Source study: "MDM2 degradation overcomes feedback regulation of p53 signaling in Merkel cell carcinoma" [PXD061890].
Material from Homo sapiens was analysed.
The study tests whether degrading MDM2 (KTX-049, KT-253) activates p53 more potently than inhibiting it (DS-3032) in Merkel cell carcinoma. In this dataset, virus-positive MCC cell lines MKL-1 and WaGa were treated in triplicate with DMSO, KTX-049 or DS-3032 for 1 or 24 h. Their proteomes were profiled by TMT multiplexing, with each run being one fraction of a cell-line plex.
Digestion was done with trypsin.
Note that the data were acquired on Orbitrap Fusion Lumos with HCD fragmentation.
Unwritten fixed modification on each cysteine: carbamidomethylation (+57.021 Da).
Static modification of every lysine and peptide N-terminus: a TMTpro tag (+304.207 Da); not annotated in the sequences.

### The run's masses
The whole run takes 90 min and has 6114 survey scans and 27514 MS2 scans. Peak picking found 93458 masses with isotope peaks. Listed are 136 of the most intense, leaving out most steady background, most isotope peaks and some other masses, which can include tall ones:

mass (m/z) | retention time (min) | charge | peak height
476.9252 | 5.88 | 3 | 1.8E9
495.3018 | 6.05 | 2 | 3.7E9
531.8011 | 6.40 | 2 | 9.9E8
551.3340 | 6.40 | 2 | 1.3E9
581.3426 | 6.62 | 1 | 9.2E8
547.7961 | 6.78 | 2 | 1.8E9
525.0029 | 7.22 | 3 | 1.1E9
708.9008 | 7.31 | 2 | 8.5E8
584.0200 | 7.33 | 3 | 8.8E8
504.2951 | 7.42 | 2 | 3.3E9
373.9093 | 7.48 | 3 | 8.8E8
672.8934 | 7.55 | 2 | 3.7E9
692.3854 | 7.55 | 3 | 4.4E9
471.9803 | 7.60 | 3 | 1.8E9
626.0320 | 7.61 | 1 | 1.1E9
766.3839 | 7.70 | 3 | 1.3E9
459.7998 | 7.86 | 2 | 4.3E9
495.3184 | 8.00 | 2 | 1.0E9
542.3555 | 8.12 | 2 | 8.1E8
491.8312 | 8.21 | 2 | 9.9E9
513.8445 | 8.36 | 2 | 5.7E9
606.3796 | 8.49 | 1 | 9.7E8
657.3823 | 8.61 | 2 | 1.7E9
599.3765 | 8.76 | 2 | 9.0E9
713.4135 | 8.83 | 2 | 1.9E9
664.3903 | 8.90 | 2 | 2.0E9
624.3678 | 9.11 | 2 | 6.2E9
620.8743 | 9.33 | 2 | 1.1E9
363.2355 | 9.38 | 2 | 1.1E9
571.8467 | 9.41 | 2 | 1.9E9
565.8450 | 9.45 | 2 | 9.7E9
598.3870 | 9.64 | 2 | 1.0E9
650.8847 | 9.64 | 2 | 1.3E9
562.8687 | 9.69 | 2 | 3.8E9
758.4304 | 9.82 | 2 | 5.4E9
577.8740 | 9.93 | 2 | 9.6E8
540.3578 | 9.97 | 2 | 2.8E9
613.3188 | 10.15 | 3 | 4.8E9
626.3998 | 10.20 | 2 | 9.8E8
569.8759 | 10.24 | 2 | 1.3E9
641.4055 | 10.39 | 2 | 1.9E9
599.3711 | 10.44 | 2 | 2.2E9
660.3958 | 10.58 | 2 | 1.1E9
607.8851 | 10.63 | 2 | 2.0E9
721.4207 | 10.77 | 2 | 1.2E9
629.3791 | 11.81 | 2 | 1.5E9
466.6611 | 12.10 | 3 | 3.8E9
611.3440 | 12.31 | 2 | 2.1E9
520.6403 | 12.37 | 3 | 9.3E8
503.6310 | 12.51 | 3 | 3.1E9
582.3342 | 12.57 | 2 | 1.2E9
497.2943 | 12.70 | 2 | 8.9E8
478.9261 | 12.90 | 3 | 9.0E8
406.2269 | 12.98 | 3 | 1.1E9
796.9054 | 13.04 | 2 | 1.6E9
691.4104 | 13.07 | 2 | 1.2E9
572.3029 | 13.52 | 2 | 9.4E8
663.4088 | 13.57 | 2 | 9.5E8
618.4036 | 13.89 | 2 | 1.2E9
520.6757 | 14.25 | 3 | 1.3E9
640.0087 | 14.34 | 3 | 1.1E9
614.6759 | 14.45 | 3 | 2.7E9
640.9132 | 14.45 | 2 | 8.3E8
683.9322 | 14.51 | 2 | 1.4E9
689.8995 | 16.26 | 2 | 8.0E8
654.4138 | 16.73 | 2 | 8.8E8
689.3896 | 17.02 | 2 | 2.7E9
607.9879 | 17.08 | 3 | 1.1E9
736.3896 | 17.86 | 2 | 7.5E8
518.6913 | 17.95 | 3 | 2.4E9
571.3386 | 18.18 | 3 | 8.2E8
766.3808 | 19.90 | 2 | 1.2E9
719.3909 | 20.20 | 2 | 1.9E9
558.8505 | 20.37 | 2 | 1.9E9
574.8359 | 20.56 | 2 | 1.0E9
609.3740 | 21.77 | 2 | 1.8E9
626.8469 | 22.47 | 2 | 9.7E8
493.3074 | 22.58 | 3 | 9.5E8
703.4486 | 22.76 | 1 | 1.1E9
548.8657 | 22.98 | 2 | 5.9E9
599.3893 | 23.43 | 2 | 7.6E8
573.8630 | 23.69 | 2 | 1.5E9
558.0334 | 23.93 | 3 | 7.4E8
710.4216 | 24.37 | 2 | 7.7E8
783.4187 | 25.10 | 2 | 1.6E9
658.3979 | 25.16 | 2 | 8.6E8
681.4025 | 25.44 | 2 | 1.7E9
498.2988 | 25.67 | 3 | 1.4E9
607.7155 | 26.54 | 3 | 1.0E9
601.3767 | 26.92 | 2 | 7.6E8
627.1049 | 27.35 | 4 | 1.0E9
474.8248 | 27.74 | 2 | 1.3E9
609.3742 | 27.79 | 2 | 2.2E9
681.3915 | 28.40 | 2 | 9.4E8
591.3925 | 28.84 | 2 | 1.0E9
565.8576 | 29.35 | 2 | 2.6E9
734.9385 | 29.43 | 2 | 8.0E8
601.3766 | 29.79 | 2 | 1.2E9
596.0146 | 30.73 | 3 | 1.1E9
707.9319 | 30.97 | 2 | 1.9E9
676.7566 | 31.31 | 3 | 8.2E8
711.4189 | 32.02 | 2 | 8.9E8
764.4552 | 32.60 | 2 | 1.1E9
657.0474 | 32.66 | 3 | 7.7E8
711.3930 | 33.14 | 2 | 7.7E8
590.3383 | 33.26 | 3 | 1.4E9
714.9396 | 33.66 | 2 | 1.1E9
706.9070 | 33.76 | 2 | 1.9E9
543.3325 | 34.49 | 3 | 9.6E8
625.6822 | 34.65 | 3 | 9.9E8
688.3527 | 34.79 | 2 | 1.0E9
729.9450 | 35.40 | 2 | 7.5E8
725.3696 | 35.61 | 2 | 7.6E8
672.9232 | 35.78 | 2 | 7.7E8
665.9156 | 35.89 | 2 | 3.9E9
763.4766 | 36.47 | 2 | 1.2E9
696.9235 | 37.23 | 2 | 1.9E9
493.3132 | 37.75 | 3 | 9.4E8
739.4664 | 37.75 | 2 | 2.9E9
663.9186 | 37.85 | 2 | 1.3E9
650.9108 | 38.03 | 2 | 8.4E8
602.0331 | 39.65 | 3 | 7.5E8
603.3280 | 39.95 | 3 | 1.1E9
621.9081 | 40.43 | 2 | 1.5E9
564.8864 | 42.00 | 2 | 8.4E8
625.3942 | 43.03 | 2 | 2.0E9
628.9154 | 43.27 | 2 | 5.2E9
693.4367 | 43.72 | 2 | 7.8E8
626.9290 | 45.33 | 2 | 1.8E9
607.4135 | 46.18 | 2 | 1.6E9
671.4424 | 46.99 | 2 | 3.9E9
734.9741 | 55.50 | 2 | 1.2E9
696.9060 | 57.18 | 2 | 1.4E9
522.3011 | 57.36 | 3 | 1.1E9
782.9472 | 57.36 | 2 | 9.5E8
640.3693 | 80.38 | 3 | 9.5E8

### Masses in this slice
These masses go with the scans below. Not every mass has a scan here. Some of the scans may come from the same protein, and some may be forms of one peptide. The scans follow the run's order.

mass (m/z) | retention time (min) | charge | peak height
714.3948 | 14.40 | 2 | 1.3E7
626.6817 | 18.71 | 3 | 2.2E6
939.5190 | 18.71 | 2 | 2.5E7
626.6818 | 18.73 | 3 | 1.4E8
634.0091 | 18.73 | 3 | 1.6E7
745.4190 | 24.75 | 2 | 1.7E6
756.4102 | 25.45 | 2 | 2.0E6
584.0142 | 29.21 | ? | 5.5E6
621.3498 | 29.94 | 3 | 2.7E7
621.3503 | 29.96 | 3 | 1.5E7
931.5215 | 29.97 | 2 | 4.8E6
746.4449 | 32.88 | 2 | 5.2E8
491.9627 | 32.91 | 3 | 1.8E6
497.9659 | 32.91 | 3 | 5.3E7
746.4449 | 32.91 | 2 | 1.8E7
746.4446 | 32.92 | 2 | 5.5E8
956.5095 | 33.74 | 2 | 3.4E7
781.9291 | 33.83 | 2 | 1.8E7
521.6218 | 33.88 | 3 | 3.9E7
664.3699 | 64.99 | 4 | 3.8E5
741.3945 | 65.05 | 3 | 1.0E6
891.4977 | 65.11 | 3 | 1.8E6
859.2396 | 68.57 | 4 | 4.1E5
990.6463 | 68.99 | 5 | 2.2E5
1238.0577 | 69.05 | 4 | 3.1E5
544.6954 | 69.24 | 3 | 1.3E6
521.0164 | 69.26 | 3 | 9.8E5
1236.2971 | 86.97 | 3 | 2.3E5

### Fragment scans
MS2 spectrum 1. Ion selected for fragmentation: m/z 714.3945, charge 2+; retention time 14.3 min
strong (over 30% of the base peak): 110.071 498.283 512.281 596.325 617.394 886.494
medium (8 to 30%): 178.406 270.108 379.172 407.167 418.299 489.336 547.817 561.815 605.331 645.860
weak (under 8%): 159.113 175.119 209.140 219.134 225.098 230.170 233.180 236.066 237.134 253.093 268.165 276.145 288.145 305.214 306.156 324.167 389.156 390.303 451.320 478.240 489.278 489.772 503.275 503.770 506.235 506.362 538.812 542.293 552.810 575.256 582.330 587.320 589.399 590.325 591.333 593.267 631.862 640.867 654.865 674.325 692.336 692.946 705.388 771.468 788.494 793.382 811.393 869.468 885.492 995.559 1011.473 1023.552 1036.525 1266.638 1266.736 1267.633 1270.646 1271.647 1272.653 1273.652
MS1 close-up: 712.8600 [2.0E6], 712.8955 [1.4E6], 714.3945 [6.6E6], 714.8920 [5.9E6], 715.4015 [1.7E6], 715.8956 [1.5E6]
Match: IAQPGDHVSVT 0.99
Ion assignments: 110.07 = immonium H | 209.14 = HV-CO internal | 219.13 = y2 | 225.10 = DH-CO internal | 237.13 = HV internal | 253.09 = DH internal | 270.11 = PGD internal | 305.21 = cleaved tag | 306.16 = HVS-H2O internal | 324.17 = HVS internal | 390.30 = a1 | 407.17 = PGDH internal | 418.30 = b1 | 489.34 = b2 | 503.28 = b7-H2O 2+ | 503.77 = b7-NH3 2+ | 506.24 = PGDHV internal | 512.28 = b7 2+ | 542.29 = y5 | 552.81 = b8-H2O 2+ | 561.82 = b8 2+ | 589.40 = a3 | 593.27 = PGDHVS internal | 596.33 = b9-H2O 2+ | 605.33 = b9 2+ | 617.39 = b3 | 645.86 = b10-H2O 2+ | 654.87 = b10 2+ | 705.39 = prec-H2O 2+ | 771.47 = b5 | 793.38 = y8-H2O | 811.39 = y8 | 869.47 = b6-NH3 | 886.49 = b6 | 995.56 = a7 | 1023.55 = b7

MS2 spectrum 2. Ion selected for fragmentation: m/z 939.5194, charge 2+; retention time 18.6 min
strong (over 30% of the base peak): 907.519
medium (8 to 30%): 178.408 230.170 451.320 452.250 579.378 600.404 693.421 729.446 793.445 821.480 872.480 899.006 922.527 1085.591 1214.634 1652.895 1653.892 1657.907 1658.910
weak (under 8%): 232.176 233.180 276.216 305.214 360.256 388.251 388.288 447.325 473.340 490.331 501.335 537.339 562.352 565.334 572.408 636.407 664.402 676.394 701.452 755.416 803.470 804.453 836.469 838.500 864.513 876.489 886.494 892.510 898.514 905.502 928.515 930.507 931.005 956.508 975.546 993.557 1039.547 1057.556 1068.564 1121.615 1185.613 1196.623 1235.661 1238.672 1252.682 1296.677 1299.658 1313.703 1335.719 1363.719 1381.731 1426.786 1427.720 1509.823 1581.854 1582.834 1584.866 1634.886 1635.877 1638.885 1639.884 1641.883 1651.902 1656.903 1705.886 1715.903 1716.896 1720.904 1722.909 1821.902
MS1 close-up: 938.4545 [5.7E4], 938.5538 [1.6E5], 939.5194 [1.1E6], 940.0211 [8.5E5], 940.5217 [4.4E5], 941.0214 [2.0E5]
Match: M[+15.9949]LVEYTQNQK 0.99
Ion assignments: 305.21 = cleaved tag | 451.32 = y1 | 452.25 = b1 | 501.34 = b2-CH4SO | 537.34 = a2 | 562.35 = y2-NH3 | 565.33 = b2 | 579.38 = y2 | 600.40 = b3-CH4SO | 636.41 = a3 | 664.40 = b3 | 676.39 = y3-NH3 | 693.42 = y3 | 729.45 = b4-CH4SO | 793.45 = b4 | 803.47 = y4-H2O | 804.45 = y4-NH3 | 821.48 = y4 | 892.51 = b5-CH4SO | 905.50 = y5-NH3 | 907.52 = prec-CH4SO 2+ | 922.53 = y5 | 928.52 = a5 | 930.51 = prec-H2O 2+ | 931.01 = prec-NH3 2+ | 956.51 = b5 | 993.56 = b6-CH4SO | 1039.55 = b6-H2O | 1057.56 = b6 | 1068.56 = y6-NH3 | 1085.59 = y6 | 1121.62 = b7-CH4SO | 1185.61 = b7 | 1196.62 = y7-H2O | 1214.63 = y7 | 1235.66 = b8-CH4SO | 1296.68 = y8-NH3 | 1299.66 = b8 | 1313.70 = y8 | 1363.72 = b9-CH4SO | 1426.79 = y9 | 1427.72 = b9

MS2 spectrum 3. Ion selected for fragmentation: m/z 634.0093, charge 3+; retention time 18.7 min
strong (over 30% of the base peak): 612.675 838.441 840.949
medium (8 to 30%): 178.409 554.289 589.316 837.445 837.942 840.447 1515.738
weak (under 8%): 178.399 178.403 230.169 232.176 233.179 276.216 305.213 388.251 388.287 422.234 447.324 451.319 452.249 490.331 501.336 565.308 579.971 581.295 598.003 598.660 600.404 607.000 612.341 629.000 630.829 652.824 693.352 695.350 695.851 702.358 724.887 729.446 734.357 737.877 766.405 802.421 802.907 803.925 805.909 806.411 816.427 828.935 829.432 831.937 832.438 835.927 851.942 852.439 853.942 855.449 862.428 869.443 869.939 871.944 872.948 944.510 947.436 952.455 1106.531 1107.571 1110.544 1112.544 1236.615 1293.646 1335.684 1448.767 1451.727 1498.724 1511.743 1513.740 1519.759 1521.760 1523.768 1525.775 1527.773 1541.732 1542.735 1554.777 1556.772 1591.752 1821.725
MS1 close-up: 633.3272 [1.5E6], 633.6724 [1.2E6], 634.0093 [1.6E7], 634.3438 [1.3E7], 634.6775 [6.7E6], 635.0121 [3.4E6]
Match: none found

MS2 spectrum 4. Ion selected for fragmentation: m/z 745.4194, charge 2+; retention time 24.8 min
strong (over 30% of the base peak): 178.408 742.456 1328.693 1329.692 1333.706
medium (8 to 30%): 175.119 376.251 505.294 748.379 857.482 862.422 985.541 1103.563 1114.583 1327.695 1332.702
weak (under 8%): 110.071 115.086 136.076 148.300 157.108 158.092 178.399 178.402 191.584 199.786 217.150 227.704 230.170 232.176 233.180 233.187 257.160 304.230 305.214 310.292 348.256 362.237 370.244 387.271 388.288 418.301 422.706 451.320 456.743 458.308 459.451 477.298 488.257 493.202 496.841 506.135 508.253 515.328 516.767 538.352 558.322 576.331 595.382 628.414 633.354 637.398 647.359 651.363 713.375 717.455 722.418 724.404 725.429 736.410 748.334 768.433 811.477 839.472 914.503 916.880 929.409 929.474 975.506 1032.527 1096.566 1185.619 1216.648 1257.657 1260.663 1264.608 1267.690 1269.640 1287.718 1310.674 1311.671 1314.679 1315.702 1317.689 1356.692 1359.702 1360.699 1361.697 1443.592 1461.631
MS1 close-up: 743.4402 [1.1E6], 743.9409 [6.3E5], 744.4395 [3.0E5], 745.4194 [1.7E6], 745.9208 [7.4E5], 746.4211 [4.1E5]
Match: AEAGDNLGALVR 0.99
Ion assignments: 157.11 = y1-H2O | 158.09 = y1-NH3 | 175.12 = y1 | 257.16 = y2-NH3 | 305.21 = cleaved tag | 348.26 = a1 | 370.24 = y3-NH3 | 376.25 = b1 | 387.27 = y3 | 458.31 = y4 | 477.30 = a2 | 505.29 = b2 | 515.33 = y5 | 558.32 = b3-H2O | 576.33 = b3 | 628.41 = y6 | 633.35 = b4 | 725.43 = y7-NH3 | 736.41 = prec-H2O 2+ | 742.46 = y7 | 748.38 = b5 | 839.47 = y8-H2O | 857.48 = y8 | 862.42 = b6 | 914.50 = y9 | 975.51 = b7 | 985.54 = y10 | 1032.53 = b8 | 1096.57 = y11-H2O | 1103.56 = b9 | 1114.58 = y11 | 1216.65 = b10

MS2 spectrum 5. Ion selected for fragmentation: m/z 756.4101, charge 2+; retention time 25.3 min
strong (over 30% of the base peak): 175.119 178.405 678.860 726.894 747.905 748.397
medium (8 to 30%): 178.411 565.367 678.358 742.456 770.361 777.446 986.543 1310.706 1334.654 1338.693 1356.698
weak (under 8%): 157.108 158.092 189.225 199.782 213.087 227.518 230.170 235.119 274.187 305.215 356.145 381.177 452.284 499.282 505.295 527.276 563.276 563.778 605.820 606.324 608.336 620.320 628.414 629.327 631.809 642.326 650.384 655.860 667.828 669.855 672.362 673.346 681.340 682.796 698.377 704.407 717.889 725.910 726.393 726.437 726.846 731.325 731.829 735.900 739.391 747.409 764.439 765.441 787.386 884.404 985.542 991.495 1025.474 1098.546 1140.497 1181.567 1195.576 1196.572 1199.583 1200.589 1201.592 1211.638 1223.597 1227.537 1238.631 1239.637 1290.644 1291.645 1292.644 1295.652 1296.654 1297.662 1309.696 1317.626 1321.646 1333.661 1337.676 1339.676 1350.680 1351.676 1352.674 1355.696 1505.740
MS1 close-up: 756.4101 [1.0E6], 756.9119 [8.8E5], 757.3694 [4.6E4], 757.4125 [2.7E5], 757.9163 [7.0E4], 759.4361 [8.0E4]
Match: AEAGDNLGALVR, carrying a sodium ion in place of a proton (+21.982 Da) at an undetermined site 0.40 / something else 0.60
Ion assignments: 157.11 = y1-H2O | 158.09 = y1-NH3 | 175.12 = y1 | 274.19 = y2 | 305.22 = cleaved tag | 499.28 = a2 | 527.28 = b2 | 628.41 = y6 | 742.46 = y7 | 747.41 = prec-H2O 2+ | 770.36 = b5 | 884.40 = b6 | 985.54 = y10 | 1238.63 = b10

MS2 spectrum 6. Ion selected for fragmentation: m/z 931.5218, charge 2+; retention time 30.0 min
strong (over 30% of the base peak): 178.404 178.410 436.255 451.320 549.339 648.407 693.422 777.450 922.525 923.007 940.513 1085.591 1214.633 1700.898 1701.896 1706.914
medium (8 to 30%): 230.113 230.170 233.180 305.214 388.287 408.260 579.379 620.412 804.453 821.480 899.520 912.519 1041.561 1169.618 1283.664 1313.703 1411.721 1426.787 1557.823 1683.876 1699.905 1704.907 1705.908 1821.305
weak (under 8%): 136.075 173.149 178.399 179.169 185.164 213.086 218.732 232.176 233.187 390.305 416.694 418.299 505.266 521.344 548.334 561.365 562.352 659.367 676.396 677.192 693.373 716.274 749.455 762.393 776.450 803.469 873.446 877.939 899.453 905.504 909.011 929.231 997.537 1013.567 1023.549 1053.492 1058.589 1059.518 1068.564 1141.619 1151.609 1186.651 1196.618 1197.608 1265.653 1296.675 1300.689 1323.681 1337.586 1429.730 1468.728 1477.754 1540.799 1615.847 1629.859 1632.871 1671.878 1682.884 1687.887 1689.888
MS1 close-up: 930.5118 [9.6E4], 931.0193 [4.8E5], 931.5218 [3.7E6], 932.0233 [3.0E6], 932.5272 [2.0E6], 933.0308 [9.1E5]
Relative to scan 2, the neutral mass is about 16.00 Da lighter. Recurring here: scan 2's y2, y3, y4, y5, y6, y7, y8 and y9. Shifted by that mass: that scan's b1 to 436.26, b2 to 549.34, b3 to 648.41, b4 to 777.45, b5 to 940.51.
Match: MLVEYTQNQK 0.99
Ion assignments: 136.08 = immonium Y | 230.11 = TQ internal | 305.21 = cleaved tag | 408.26 = a1 | 436.26 = b1 | 451.32 = y1 | 505.27 = LVEY internal | 521.34 = a2 | 549.34 = b2 | 561.37 = y2-H2O | 562.35 = y2-NH3 | 579.38 = y2 | 620.41 = a3 | 648.41 = b3 | 676.40 = y3-NH3 | 693.42 = y3 | 749.46 = a4 | 777.45 = b4 | 803.47 = y4-H2O | 804.45 = y4-NH3 | 821.48 = y4 | 905.50 = y5-NH3 | 912.52 = a5 | 922.53 = y5 | 923.01 = prec-NH3 2+ | 940.51 = b5 | 1013.57 = a6 | 1023.55 = b6-H2O | 1041.56 = b6 | 1068.56 = y6-NH3 | 1085.59 = y6 | 1141.62 = a7 | 1151.61 = b7-H2O | 1169.62 = b7 | 1196.62 = y7-H2O | 1197.61 = y7-NH3 | 1214.63 = y7 | 1265.65 = b8-H2O | 1283.66 = b8 | 1296.68 = y8-NH3 | 1313.70 = y8 | 1411.72 = b9 | 1426.79 = y9

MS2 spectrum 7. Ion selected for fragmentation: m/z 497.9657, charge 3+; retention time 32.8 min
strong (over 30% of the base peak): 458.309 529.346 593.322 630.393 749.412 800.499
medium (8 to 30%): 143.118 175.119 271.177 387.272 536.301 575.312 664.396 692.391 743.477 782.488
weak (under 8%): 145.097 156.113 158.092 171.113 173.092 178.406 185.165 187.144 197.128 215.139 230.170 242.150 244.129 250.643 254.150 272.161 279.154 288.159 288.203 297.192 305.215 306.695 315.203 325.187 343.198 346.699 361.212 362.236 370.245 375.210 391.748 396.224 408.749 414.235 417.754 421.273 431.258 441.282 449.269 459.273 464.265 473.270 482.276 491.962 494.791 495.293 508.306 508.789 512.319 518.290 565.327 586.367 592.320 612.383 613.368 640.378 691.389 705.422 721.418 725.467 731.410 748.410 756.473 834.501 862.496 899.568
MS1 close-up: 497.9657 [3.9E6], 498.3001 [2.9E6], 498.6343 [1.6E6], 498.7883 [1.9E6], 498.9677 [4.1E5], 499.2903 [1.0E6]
Match: GSSGVGLTAAVLR 0.99
Ion assignments: 143.12 = GL-CO internal | 145.10 = TA-CO internal | 158.09 = y1-NH3 | 171.11 = GL internal | 173.09 = TA internal | 175.12 = y1 | 187.14 = LT-CO internal | 197.13 = LT-H2O internal | 215.14 = LT internal | 242.15 = AAV internal | 244.13 = SGV internal | 254.15 = GLT-H2O internal | 271.18 = y2-NH3 | 272.16 = GLT internal | 288.20 = y2 | 305.22 = cleaved tag | 306.70 = y6-H2O 2+ | 343.20 = GLTA internal | 362.24 = b1 | 370.25 = y3-NH3 | 387.27 = y3 | 391.75 = y8-H2O 2+ | 421.27 = a2 | 431.26 = b2-H2O | 441.28 = y4-NH3 | 449.27 = b2 | 458.31 = y4 | 491.96 = prec-H2O 3+ | 508.31 = a3 | 512.32 = y5-NH3 | 518.29 = b3-H2O | 529.35 = y5 | 536.30 = b3 | 565.33 = a4 | 575.31 = b4-H2O | 593.32 = b4 | 612.38 = y6-H2O | 613.37 = y6-NH3 | 630.39 = y6 | 664.40 = a5 | 692.39 = b5 | 721.42 = a6 | 725.47 = y7-H2O | 743.48 = y7 | 749.41 = b6 | 782.49 = y8-H2O | 800.50 = y8 | 834.50 = a7 | 862.50 = b7 | 899.57 = y9

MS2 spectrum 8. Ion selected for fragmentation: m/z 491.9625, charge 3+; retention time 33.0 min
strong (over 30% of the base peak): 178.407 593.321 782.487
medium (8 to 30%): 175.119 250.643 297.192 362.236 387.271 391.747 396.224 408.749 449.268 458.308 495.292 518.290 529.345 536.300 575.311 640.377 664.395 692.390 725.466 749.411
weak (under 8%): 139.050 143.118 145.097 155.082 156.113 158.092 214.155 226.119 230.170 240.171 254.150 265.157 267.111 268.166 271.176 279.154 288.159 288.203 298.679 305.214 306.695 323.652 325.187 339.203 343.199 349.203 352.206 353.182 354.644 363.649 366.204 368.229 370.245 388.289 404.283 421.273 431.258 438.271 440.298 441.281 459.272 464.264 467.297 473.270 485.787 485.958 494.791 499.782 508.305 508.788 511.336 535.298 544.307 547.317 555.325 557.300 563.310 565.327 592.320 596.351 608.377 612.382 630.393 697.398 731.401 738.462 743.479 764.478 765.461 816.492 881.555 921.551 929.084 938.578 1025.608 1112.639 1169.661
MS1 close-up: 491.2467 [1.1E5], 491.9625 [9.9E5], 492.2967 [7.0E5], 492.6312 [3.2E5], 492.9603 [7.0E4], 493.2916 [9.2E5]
Relative to scan 7, the neutral mass is about 18.01 Da lighter. Shared peaks include scan 7's b4, b5, b6, y1, y2, y3, y4 and y5. Shifted by that mass: scan 7's y6 to 612.38, y7 to 725.47, y8 to 782.49, y9 to 881.56.
Match: GSSGVGLT[-18.0106]AAVLR 0.80 / something else 0.20
Ion assignments: 155.08 = T[-18.0106]A internal | 158.09 = y1-NH3 | 175.12 = y1 | 226.12 = T[-18.0106]AA internal | 254.15 = GLT[-18.0106] internal | 268.17 = LT[-18.0106]A internal | 271.18 = y2-NH3 | 288.20 = y2 | 305.21 = cleaved tag | 306.70 = y6 2+ | 325.19 = GLT[-18.0106]A internal | 339.20 = LT[-18.0106]AA internal | 362.24 = b1 | 370.25 = y3-NH3 | 387.27 = y3 | 391.75 = y8 2+ | 421.27 = a2 | 431.26 = b2-H2O | 440.30 = y4-H2O | 441.28 = y9 2+ | 449.27 = b2 | 458.31 = y4 | 485.96 = prec-H2O 3+ | 508.31 = a3 | 518.29 = b3-H2O | 529.35 = y5 | 536.30 = b3 | 565.33 = a4 | 575.31 = b4-H2O | 593.32 = b4 | 612.38 = y6 | 664.40 = a5 | 692.39 = b5 | 725.47 = y7 | 731.40 = b6-H2O | 749.41 = b6 | 764.48 = y8-H2O | 765.46 = y8-NH3 | 782.49 = y8 | 881.56 = y9 | 921.55 = y10-NH3 | 938.58 = y10 | 1025.61 = y11 | 1112.64 = y12

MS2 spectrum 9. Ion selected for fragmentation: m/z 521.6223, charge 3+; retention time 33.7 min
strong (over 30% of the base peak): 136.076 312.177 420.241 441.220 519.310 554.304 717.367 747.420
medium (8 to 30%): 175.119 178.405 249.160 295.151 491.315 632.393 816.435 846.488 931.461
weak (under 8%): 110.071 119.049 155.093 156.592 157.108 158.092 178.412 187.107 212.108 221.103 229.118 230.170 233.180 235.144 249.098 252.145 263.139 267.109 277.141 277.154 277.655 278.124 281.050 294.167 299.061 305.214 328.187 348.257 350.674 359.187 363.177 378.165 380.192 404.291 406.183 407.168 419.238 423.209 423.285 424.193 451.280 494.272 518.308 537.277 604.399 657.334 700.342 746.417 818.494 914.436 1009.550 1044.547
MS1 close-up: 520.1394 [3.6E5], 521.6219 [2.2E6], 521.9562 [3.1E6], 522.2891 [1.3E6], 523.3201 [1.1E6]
Match: DVLDVYIEHR 0.99
Ion assignments: 110.07 = immonium H | 136.08 = immonium Y | 156.59 = y2 2+ | 157.11 = y1-H2O | 158.09 = y1-NH3 | 175.12 = y1 | 212.11 = y3-H2O 2+ | 229.12 = LD internal | 235.14 = VY-CO internal | 249.10 = EH-H2O internal | 249.16 = YI-CO internal | 263.14 = VY internal | 267.11 = EH internal | 277.15 = YI internal | 277.66 = y4 2+ | 294.17 = y2-H2O | 295.15 = y2-NH3 | 305.21 = cleaved tag | 312.18 = y2 | 328.19 = VLD internal | 350.67 = y5-NH3 2+ | 359.19 = y5 2+ | 378.17 = DVY internal | 380.19 = IEH internal | 420.24 = b1 | 423.21 = y3-H2O | 424.19 = y3-NH3 | 441.22 = y3 | 491.32 = a2 | 519.31 = b2 | 537.28 = y4-NH3 | 554.30 = y4 | 604.40 = a3 | 632.39 = b3 | 700.34 = y5-NH3 | 717.37 = y5 | 747.42 = b4 | 816.44 = y6 | 818.49 = a5 | 846.49 = b5 | 914.44 = y7-NH3 | 931.46 = y7 | 1009.55 = b6 | 1044.55 = y8

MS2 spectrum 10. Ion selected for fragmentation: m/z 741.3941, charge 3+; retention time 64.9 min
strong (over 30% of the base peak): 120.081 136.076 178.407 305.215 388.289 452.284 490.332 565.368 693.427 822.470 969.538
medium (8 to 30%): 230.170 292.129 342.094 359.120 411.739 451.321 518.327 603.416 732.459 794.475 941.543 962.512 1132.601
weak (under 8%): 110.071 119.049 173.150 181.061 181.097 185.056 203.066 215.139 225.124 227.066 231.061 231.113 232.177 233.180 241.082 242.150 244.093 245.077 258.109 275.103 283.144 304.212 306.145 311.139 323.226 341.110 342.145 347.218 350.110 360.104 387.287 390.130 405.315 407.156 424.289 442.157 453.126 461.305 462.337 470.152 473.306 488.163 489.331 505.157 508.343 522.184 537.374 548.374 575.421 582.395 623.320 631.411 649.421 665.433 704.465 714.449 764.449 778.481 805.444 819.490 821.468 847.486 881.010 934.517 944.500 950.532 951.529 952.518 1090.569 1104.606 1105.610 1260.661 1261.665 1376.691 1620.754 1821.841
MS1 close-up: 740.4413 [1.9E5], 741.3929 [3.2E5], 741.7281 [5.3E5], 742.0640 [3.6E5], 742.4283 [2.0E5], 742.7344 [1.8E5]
Match: unassigned

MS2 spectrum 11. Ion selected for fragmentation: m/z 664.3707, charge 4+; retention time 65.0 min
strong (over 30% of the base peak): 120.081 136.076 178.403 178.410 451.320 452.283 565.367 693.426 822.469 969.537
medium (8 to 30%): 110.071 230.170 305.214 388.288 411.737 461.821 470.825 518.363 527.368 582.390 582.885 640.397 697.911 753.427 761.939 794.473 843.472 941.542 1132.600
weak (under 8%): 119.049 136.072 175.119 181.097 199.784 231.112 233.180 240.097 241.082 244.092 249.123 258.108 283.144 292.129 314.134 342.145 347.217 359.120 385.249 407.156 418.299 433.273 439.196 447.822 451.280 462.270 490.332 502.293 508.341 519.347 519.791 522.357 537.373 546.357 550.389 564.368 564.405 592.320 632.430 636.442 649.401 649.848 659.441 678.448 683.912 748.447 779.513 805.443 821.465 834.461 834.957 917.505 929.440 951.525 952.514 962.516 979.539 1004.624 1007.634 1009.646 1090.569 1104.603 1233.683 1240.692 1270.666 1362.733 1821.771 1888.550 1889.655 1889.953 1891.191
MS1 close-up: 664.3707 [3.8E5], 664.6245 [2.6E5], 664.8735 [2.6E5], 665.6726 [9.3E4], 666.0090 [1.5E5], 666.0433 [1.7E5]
Match: none found

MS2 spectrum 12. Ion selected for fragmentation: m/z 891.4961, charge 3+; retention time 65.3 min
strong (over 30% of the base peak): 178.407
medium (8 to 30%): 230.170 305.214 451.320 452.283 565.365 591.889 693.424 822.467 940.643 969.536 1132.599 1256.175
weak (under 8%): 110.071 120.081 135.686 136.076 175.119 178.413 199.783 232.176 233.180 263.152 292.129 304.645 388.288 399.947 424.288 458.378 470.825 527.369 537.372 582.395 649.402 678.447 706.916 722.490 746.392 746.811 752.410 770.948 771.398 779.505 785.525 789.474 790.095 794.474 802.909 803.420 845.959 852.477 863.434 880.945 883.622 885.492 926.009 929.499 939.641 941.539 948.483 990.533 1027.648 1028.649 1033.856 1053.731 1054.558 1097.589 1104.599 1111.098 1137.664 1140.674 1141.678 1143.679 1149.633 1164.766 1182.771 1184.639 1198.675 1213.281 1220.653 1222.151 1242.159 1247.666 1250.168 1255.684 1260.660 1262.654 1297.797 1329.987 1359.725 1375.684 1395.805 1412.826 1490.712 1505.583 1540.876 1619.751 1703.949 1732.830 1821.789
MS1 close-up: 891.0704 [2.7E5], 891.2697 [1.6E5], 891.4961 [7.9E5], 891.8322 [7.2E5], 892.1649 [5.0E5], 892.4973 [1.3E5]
Match: FLQEFYQDDELGKK 0.99
Ion assignments: 120.08 = immonium F | 136.08 = immonium Y | 292.13 = YQ internal | 305.21 = cleaved tag | 424.29 = a1 | 451.32 = y1 | 452.28 = b1 | 470.83 = y3 2+ | 527.37 = y4 2+ | 537.37 = a2 | 565.37 = b2 | 591.89 = y5 2+ | 649.40 = y6 2+ | 693.42 = b3 | 706.92 = y7 2+ | 770.95 = y8 2+ | 794.47 = a4 | 822.47 = b4 | 852.48 = y9 2+ | 883.62 = y2 | 885.49 = prec-H2O 3+ | 926.01 = y10 2+ | 940.64 = y3 | 941.54 = a5 | 969.54 = b5 | 990.53 = y11 2+ | 1053.73 = y4 | 1054.56 = y12 2+ | 1104.60 = a6 | 1111.10 = y13 2+ | 1132.60 = b6 | 1164.77 = y5-H2O | 1182.77 = y5 | 1260.66 = b7 | 1297.80 = y6 | 1375.68 = b8 | 1395.81 = y7-NH3 | 1412.83 = y7 | 1490.71 = b9 | 1540.88 = y8 | 1619.75 = b10 | 1703.95 = y9 | 1732.83 = b11

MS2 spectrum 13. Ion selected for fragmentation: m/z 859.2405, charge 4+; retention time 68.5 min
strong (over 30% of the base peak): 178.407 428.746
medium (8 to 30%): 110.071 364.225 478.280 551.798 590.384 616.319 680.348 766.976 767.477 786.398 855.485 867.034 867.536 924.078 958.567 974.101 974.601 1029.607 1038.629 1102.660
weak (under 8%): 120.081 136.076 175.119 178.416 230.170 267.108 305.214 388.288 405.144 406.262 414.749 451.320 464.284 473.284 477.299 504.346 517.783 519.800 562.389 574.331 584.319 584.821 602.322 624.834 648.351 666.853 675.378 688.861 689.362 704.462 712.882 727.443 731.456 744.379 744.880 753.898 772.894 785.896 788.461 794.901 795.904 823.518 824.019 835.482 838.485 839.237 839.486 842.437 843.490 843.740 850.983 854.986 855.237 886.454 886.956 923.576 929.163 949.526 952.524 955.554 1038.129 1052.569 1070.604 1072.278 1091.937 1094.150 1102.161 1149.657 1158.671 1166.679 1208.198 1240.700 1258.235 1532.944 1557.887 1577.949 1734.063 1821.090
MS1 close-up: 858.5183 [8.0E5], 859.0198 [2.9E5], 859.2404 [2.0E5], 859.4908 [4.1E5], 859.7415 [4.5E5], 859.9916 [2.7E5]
Match: TAIHEVM[+15.9949]EQQTISIAKAGILTTLNAR 0.99
Ion assignments: 110.07 = immonium H | 175.12 = y1 | 267.11 = HE internal | 305.21 = cleaved tag | 364.23 = b4 2+ | 405.14 = M[+15.9949]EQ internal | 406.26 = b1 | 428.75 = b5 2+ | 473.28 = y4 | 477.30 = b2 | 478.28 = b6 2+ | 504.35 = AK internal | 551.80 = b7 2+ | 562.39 = a3 | 574.33 = y5 | 590.38 = b3 | 616.32 = b8 2+ | 675.38 = y6 | 680.35 = b9 2+ | 704.46 = SIAK internal | 727.44 = b4 | 731.46 = y11 2+ | 744.38 = b10 2+ | 744.88 = b10 2+ iso1 | 766.98 = y12 2+ | 767.48 = y12 2+ iso1 | 785.90 = b11-H2O 2+ | 786.40 = b11-H2O 2+ iso1 | 788.46 = y7 | 794.90 = b11 2+ | 823.52 = y13 2+ | 824.02 = y13 2+ iso1 | 842.44 = b12-H2O 2+ | 854.99 = prec-NH3 4+ | 855.24 = prec-NH3 4+ iso1 | 855.49 = prec-NH3 4+ iso2 | 867.03 = y14 2+ | 867.54 = y14 2+ iso1 | 886.45 = b13-NH3 2+ | 886.96 = b13-NH3 2+ iso1 | 923.58 = y15 2+ | 924.08 = y15 2+ iso1 | 955.55 = b6 | 958.57 = y9 | 974.10 = y16 2+ | 1029.61 = y10 | 1038.13 = y17 2+ | 1038.63 = y17 2+ iso1 | 1102.16 = y18 2+ | 1166.68 = y19 2+ | 1532.94 = y12

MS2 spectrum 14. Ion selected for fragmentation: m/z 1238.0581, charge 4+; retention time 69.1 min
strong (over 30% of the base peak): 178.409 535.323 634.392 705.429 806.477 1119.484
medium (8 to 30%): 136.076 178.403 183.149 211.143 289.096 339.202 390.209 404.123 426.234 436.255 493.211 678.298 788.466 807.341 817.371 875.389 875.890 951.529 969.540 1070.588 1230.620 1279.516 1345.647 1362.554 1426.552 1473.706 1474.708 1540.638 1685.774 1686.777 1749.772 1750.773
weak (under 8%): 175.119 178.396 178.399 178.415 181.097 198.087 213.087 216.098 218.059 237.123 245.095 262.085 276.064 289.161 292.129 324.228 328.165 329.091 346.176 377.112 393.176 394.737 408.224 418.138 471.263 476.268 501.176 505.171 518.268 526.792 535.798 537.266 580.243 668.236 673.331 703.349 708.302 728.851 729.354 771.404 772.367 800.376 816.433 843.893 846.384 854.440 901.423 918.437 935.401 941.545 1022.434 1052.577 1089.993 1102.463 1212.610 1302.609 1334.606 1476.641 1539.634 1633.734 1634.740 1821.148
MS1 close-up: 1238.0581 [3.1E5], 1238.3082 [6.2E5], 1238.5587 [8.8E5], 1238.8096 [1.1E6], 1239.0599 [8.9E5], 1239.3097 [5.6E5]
Match: MVVATYTCDQCGAETYQPIQSPTFM[+15.9949]PLIM[+15.9949]CPSQECQTNR 0.99
Ion assignments: 136.08 = immonium Y | 175.12 = y1 | 183.15 = PI-CO internal | 198.09 = QS-H2O internal | 211.14 = PI internal | 216.10 = QS internal | 218.06 = CG internal | 245.10 = M[+15.9949]P internal | 262.09 = TC internal | 276.06 = CD internal | 289.10 = QC internal | 289.16 = y2 | 292.13 = YQ internal | 324.23 = PLI internal | 328.17 = PTF-H2O internal | 339.20 = QPI internal | 346.18 = PTF internal | 377.11 = TCD internal | 390.21 = y3 | 393.18 = TYQ internal | 404.12 = CDQ internal | 418.14 = QEC internal | 426.23 = PIQS internal | 436.26 = b1 | 471.26 = M[+15.9949]PLI internal | 493.21 = PTFM[+15.9949] internal | 505.17 = TCDQ internal | 518.27 = y4 | 535.32 = b2 | 634.39 = b3 | 678.30 = y5 | 703.35 = PTFM[+15.9949]PL internal | 705.43 = b4 | 788.47 = b5-H2O | 806.48 = b5 | 807.34 = y6 | 875.39 = y14 2+ | 875.89 = y14 2+ iso1 | 935.40 = y7 | 941.55 = a6 | 951.53 = b6-H2O | 969.54 = b6 | 1022.43 = y8 | 1052.58 = b7-H2O | 1070.59 = b7 | 1102.46 = y9-NH3 | 1119.48 = y9 | 1212.61 = b8-H2O | 1230.62 = b8 | 1279.52 = y10 | 1345.65 = b9 | 1362.55 = y11-CH4SO | 1426.55 = y11 | 1473.71 = b10 | 1474.71 = b10 iso1 | 1539.63 = y12 | 1540.64 = y12 iso1 | 1633.73 = b11 | 1634.74 = b11 iso1 | 1685.77 = y14-CH4SO | 1686.78 = y14-CH4SO iso1 | 1749.77 = y14 | 1750.77 = y14 iso1

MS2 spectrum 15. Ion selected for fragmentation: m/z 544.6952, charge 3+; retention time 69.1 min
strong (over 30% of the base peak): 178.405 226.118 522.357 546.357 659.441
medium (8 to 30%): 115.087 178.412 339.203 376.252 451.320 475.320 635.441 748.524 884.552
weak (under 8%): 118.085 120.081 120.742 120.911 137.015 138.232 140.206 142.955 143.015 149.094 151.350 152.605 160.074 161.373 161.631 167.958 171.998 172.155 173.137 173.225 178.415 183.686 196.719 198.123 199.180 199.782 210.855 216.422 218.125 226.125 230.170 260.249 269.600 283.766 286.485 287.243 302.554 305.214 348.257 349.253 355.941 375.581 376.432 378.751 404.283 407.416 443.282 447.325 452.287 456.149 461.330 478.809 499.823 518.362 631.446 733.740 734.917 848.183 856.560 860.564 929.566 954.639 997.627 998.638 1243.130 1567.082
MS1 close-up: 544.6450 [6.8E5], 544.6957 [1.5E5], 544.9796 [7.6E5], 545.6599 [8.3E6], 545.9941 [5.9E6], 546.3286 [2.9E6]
Match: AVALPQLLAK 0.99
Ion assignments: 198.12 = PQ-CO internal | 226.12 = PQ internal | 305.21 = cleaved tag | 339.20 = LPQ internal | 348.26 = a1 | 376.25 = b1 | 447.33 = a2 | 451.32 = y1 | 452.29 = LPQL internal | 475.32 = b2 | 478.81 = y6-NH3 2+ | 518.36 = a3 | 522.36 = y2 | 546.36 = b3 | 631.45 = a4 | 635.44 = y3 | 659.44 = b4 | 748.52 = y4 | 856.56 = a6 | 884.55 = b6 | 997.63 = b7 | 998.64 = b7 iso1

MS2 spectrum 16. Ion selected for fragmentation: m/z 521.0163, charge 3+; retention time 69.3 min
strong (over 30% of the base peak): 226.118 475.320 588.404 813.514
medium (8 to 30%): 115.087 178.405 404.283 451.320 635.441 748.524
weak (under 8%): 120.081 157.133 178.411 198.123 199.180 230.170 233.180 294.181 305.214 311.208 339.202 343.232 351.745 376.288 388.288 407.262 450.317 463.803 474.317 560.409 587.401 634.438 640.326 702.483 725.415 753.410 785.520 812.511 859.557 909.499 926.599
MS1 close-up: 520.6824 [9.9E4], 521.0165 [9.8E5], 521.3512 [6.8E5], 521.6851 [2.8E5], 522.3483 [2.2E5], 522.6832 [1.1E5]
Against scan 15, this peptide measures about 71.04 Da lighter. The two peak together, so the shorter may have broken off the longer in the ion source. Recurring here: that scan's y1, y3 and y4. Shifted by that mass: scan 15's b2 to 404.28 (b1 here), b3 to 475.32 (b2 here), b4 to 588.40 (b3 here), b6 to 813.51 (b5 here), b7 to 926.60 (b6 here).
Match: VALPQLLAK 0.99
Ion assignments: 198.12 = PQ-CO internal | 226.12 = PQ internal | 305.21 = cleaved tag | 339.20 = LPQ internal | 376.29 = a1 | 404.28 = b1 | 451.32 = y1 | 475.32 = b2 | 560.41 = a3 | 588.40 = b3 | 635.44 = y3 | 748.52 = y4 | 785.52 = a5 | 813.51 = b5 | 859.56 = y5-NH3 | 926.60 = b6

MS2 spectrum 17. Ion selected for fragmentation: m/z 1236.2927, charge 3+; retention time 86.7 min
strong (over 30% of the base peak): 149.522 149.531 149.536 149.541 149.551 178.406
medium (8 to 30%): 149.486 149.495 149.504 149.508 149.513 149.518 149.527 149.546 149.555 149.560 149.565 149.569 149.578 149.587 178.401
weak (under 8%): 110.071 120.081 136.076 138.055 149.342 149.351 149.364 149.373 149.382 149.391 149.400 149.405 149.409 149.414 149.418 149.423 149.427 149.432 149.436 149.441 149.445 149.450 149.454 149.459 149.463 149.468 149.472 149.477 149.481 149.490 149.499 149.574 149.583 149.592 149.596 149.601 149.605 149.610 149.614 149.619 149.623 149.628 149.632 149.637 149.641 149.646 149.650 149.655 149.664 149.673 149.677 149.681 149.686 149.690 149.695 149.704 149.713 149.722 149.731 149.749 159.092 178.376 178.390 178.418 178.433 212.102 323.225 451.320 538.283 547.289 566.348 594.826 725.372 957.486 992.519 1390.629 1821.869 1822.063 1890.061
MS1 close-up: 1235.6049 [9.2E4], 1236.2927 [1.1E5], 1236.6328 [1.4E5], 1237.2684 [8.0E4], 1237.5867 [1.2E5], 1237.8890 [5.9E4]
Match: DSVSGELTLEGGALVLADQGVCCIDEFDK with an M+1 precursor 0.55 / something else 0.45
Ion assignments: 120.08 = immonium F | 451.32 = y1 | 566.35 = y2 | 957.49 = y5 | 992.52 = b7 | 1390.63 = y8

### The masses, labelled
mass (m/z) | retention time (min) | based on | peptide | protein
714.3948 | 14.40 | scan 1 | IAQPGDHVSVT | MCM7
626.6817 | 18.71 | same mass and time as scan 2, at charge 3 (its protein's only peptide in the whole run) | M[+15.9949]LVEYTQNQK | RPRD1B (rests on one peptide)
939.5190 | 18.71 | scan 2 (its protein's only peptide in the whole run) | M[+15.9949]LVEYTQNQK | RPRD1B (rests on one peptide)
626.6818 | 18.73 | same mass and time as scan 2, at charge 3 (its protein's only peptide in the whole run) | M[+15.9949]LVEYTQNQK | RPRD1B (rests on one peptide)
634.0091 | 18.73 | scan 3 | no label | -
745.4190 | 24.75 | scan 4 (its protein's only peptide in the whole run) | AEAGDNLGALVR | TUFM (rests on one peptide)
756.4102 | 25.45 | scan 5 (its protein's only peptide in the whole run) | AEAGDNLGALVR with a sodium ion in place of a proton (+21.982 Da); the site is not settled (only a guess) | TUFM, if the peptide is right (rests on one peptide)
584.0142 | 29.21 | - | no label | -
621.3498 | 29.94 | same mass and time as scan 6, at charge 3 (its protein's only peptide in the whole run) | MLVEYTQNQK | RPRD1B (rests on one peptide)
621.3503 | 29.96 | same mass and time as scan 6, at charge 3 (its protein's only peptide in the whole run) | MLVEYTQNQK | RPRD1B (rests on one peptide)
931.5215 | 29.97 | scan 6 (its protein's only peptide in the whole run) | MLVEYTQNQK | RPRD1B (rests on one peptide)
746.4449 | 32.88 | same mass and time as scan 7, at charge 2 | GSSGVGLTAAVLR | MCM7
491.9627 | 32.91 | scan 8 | GSSGVGLT[-18.0106]AAVLR (uncertain) | MCM7, if the peptide is right
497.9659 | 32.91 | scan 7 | GSSGVGLTAAVLR | MCM7
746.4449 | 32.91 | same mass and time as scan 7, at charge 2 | GSSGVGLTAAVLR | MCM7
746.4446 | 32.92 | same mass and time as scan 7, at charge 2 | GSSGVGLTAAVLR | MCM7
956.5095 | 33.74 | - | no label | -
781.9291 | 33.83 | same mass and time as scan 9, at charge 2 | DVLDVYIEHR | MCM7
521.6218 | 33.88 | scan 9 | DVLDVYIEHR | MCM7
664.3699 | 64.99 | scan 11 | no label | -
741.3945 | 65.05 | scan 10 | no label | -
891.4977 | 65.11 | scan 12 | FLQEFYQDDELGKK | MCM7
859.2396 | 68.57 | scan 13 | TAIHEVM[+15.9949]EQQTISIAKAGILTTLNAR | MCM7
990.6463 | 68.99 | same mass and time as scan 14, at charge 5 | MVVATYTCDQCGAETYQPIQSPTFM[+15.9949]PLIM[+15.9949]CPSQECQTNR | MCM7
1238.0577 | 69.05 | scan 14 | MVVATYTCDQCGAETYQPIQSPTFM[+15.9949]PLIM[+15.9949]CPSQECQTNR | MCM7
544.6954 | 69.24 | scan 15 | AVALPQLLAK | STAG2
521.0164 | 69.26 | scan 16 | VALPQLLAK | STAG2
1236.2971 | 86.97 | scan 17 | DSVSGELTLEGGALVLADQGVCCIDEFDK with an M+1 precursor (uncertain) | MCM7, if the peptide is right

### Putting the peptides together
- Scans 1, 7, 9, 12, 13 and 14: 6 peptides of DNA replication licensing factor MCM7 (MCM7, P33993). These scans cover residues 16-29, 97-106, 177-215, 264-274, 408-420 and 456-481 of its 719 residues. Scans 8 and 17 may belong here too.
- Scans 15 and 16: 2 peptides of Cohesin subunit SA-2 (STAG2, Q8N3U4). These scans cover residues 568-577 of its 1231 residues.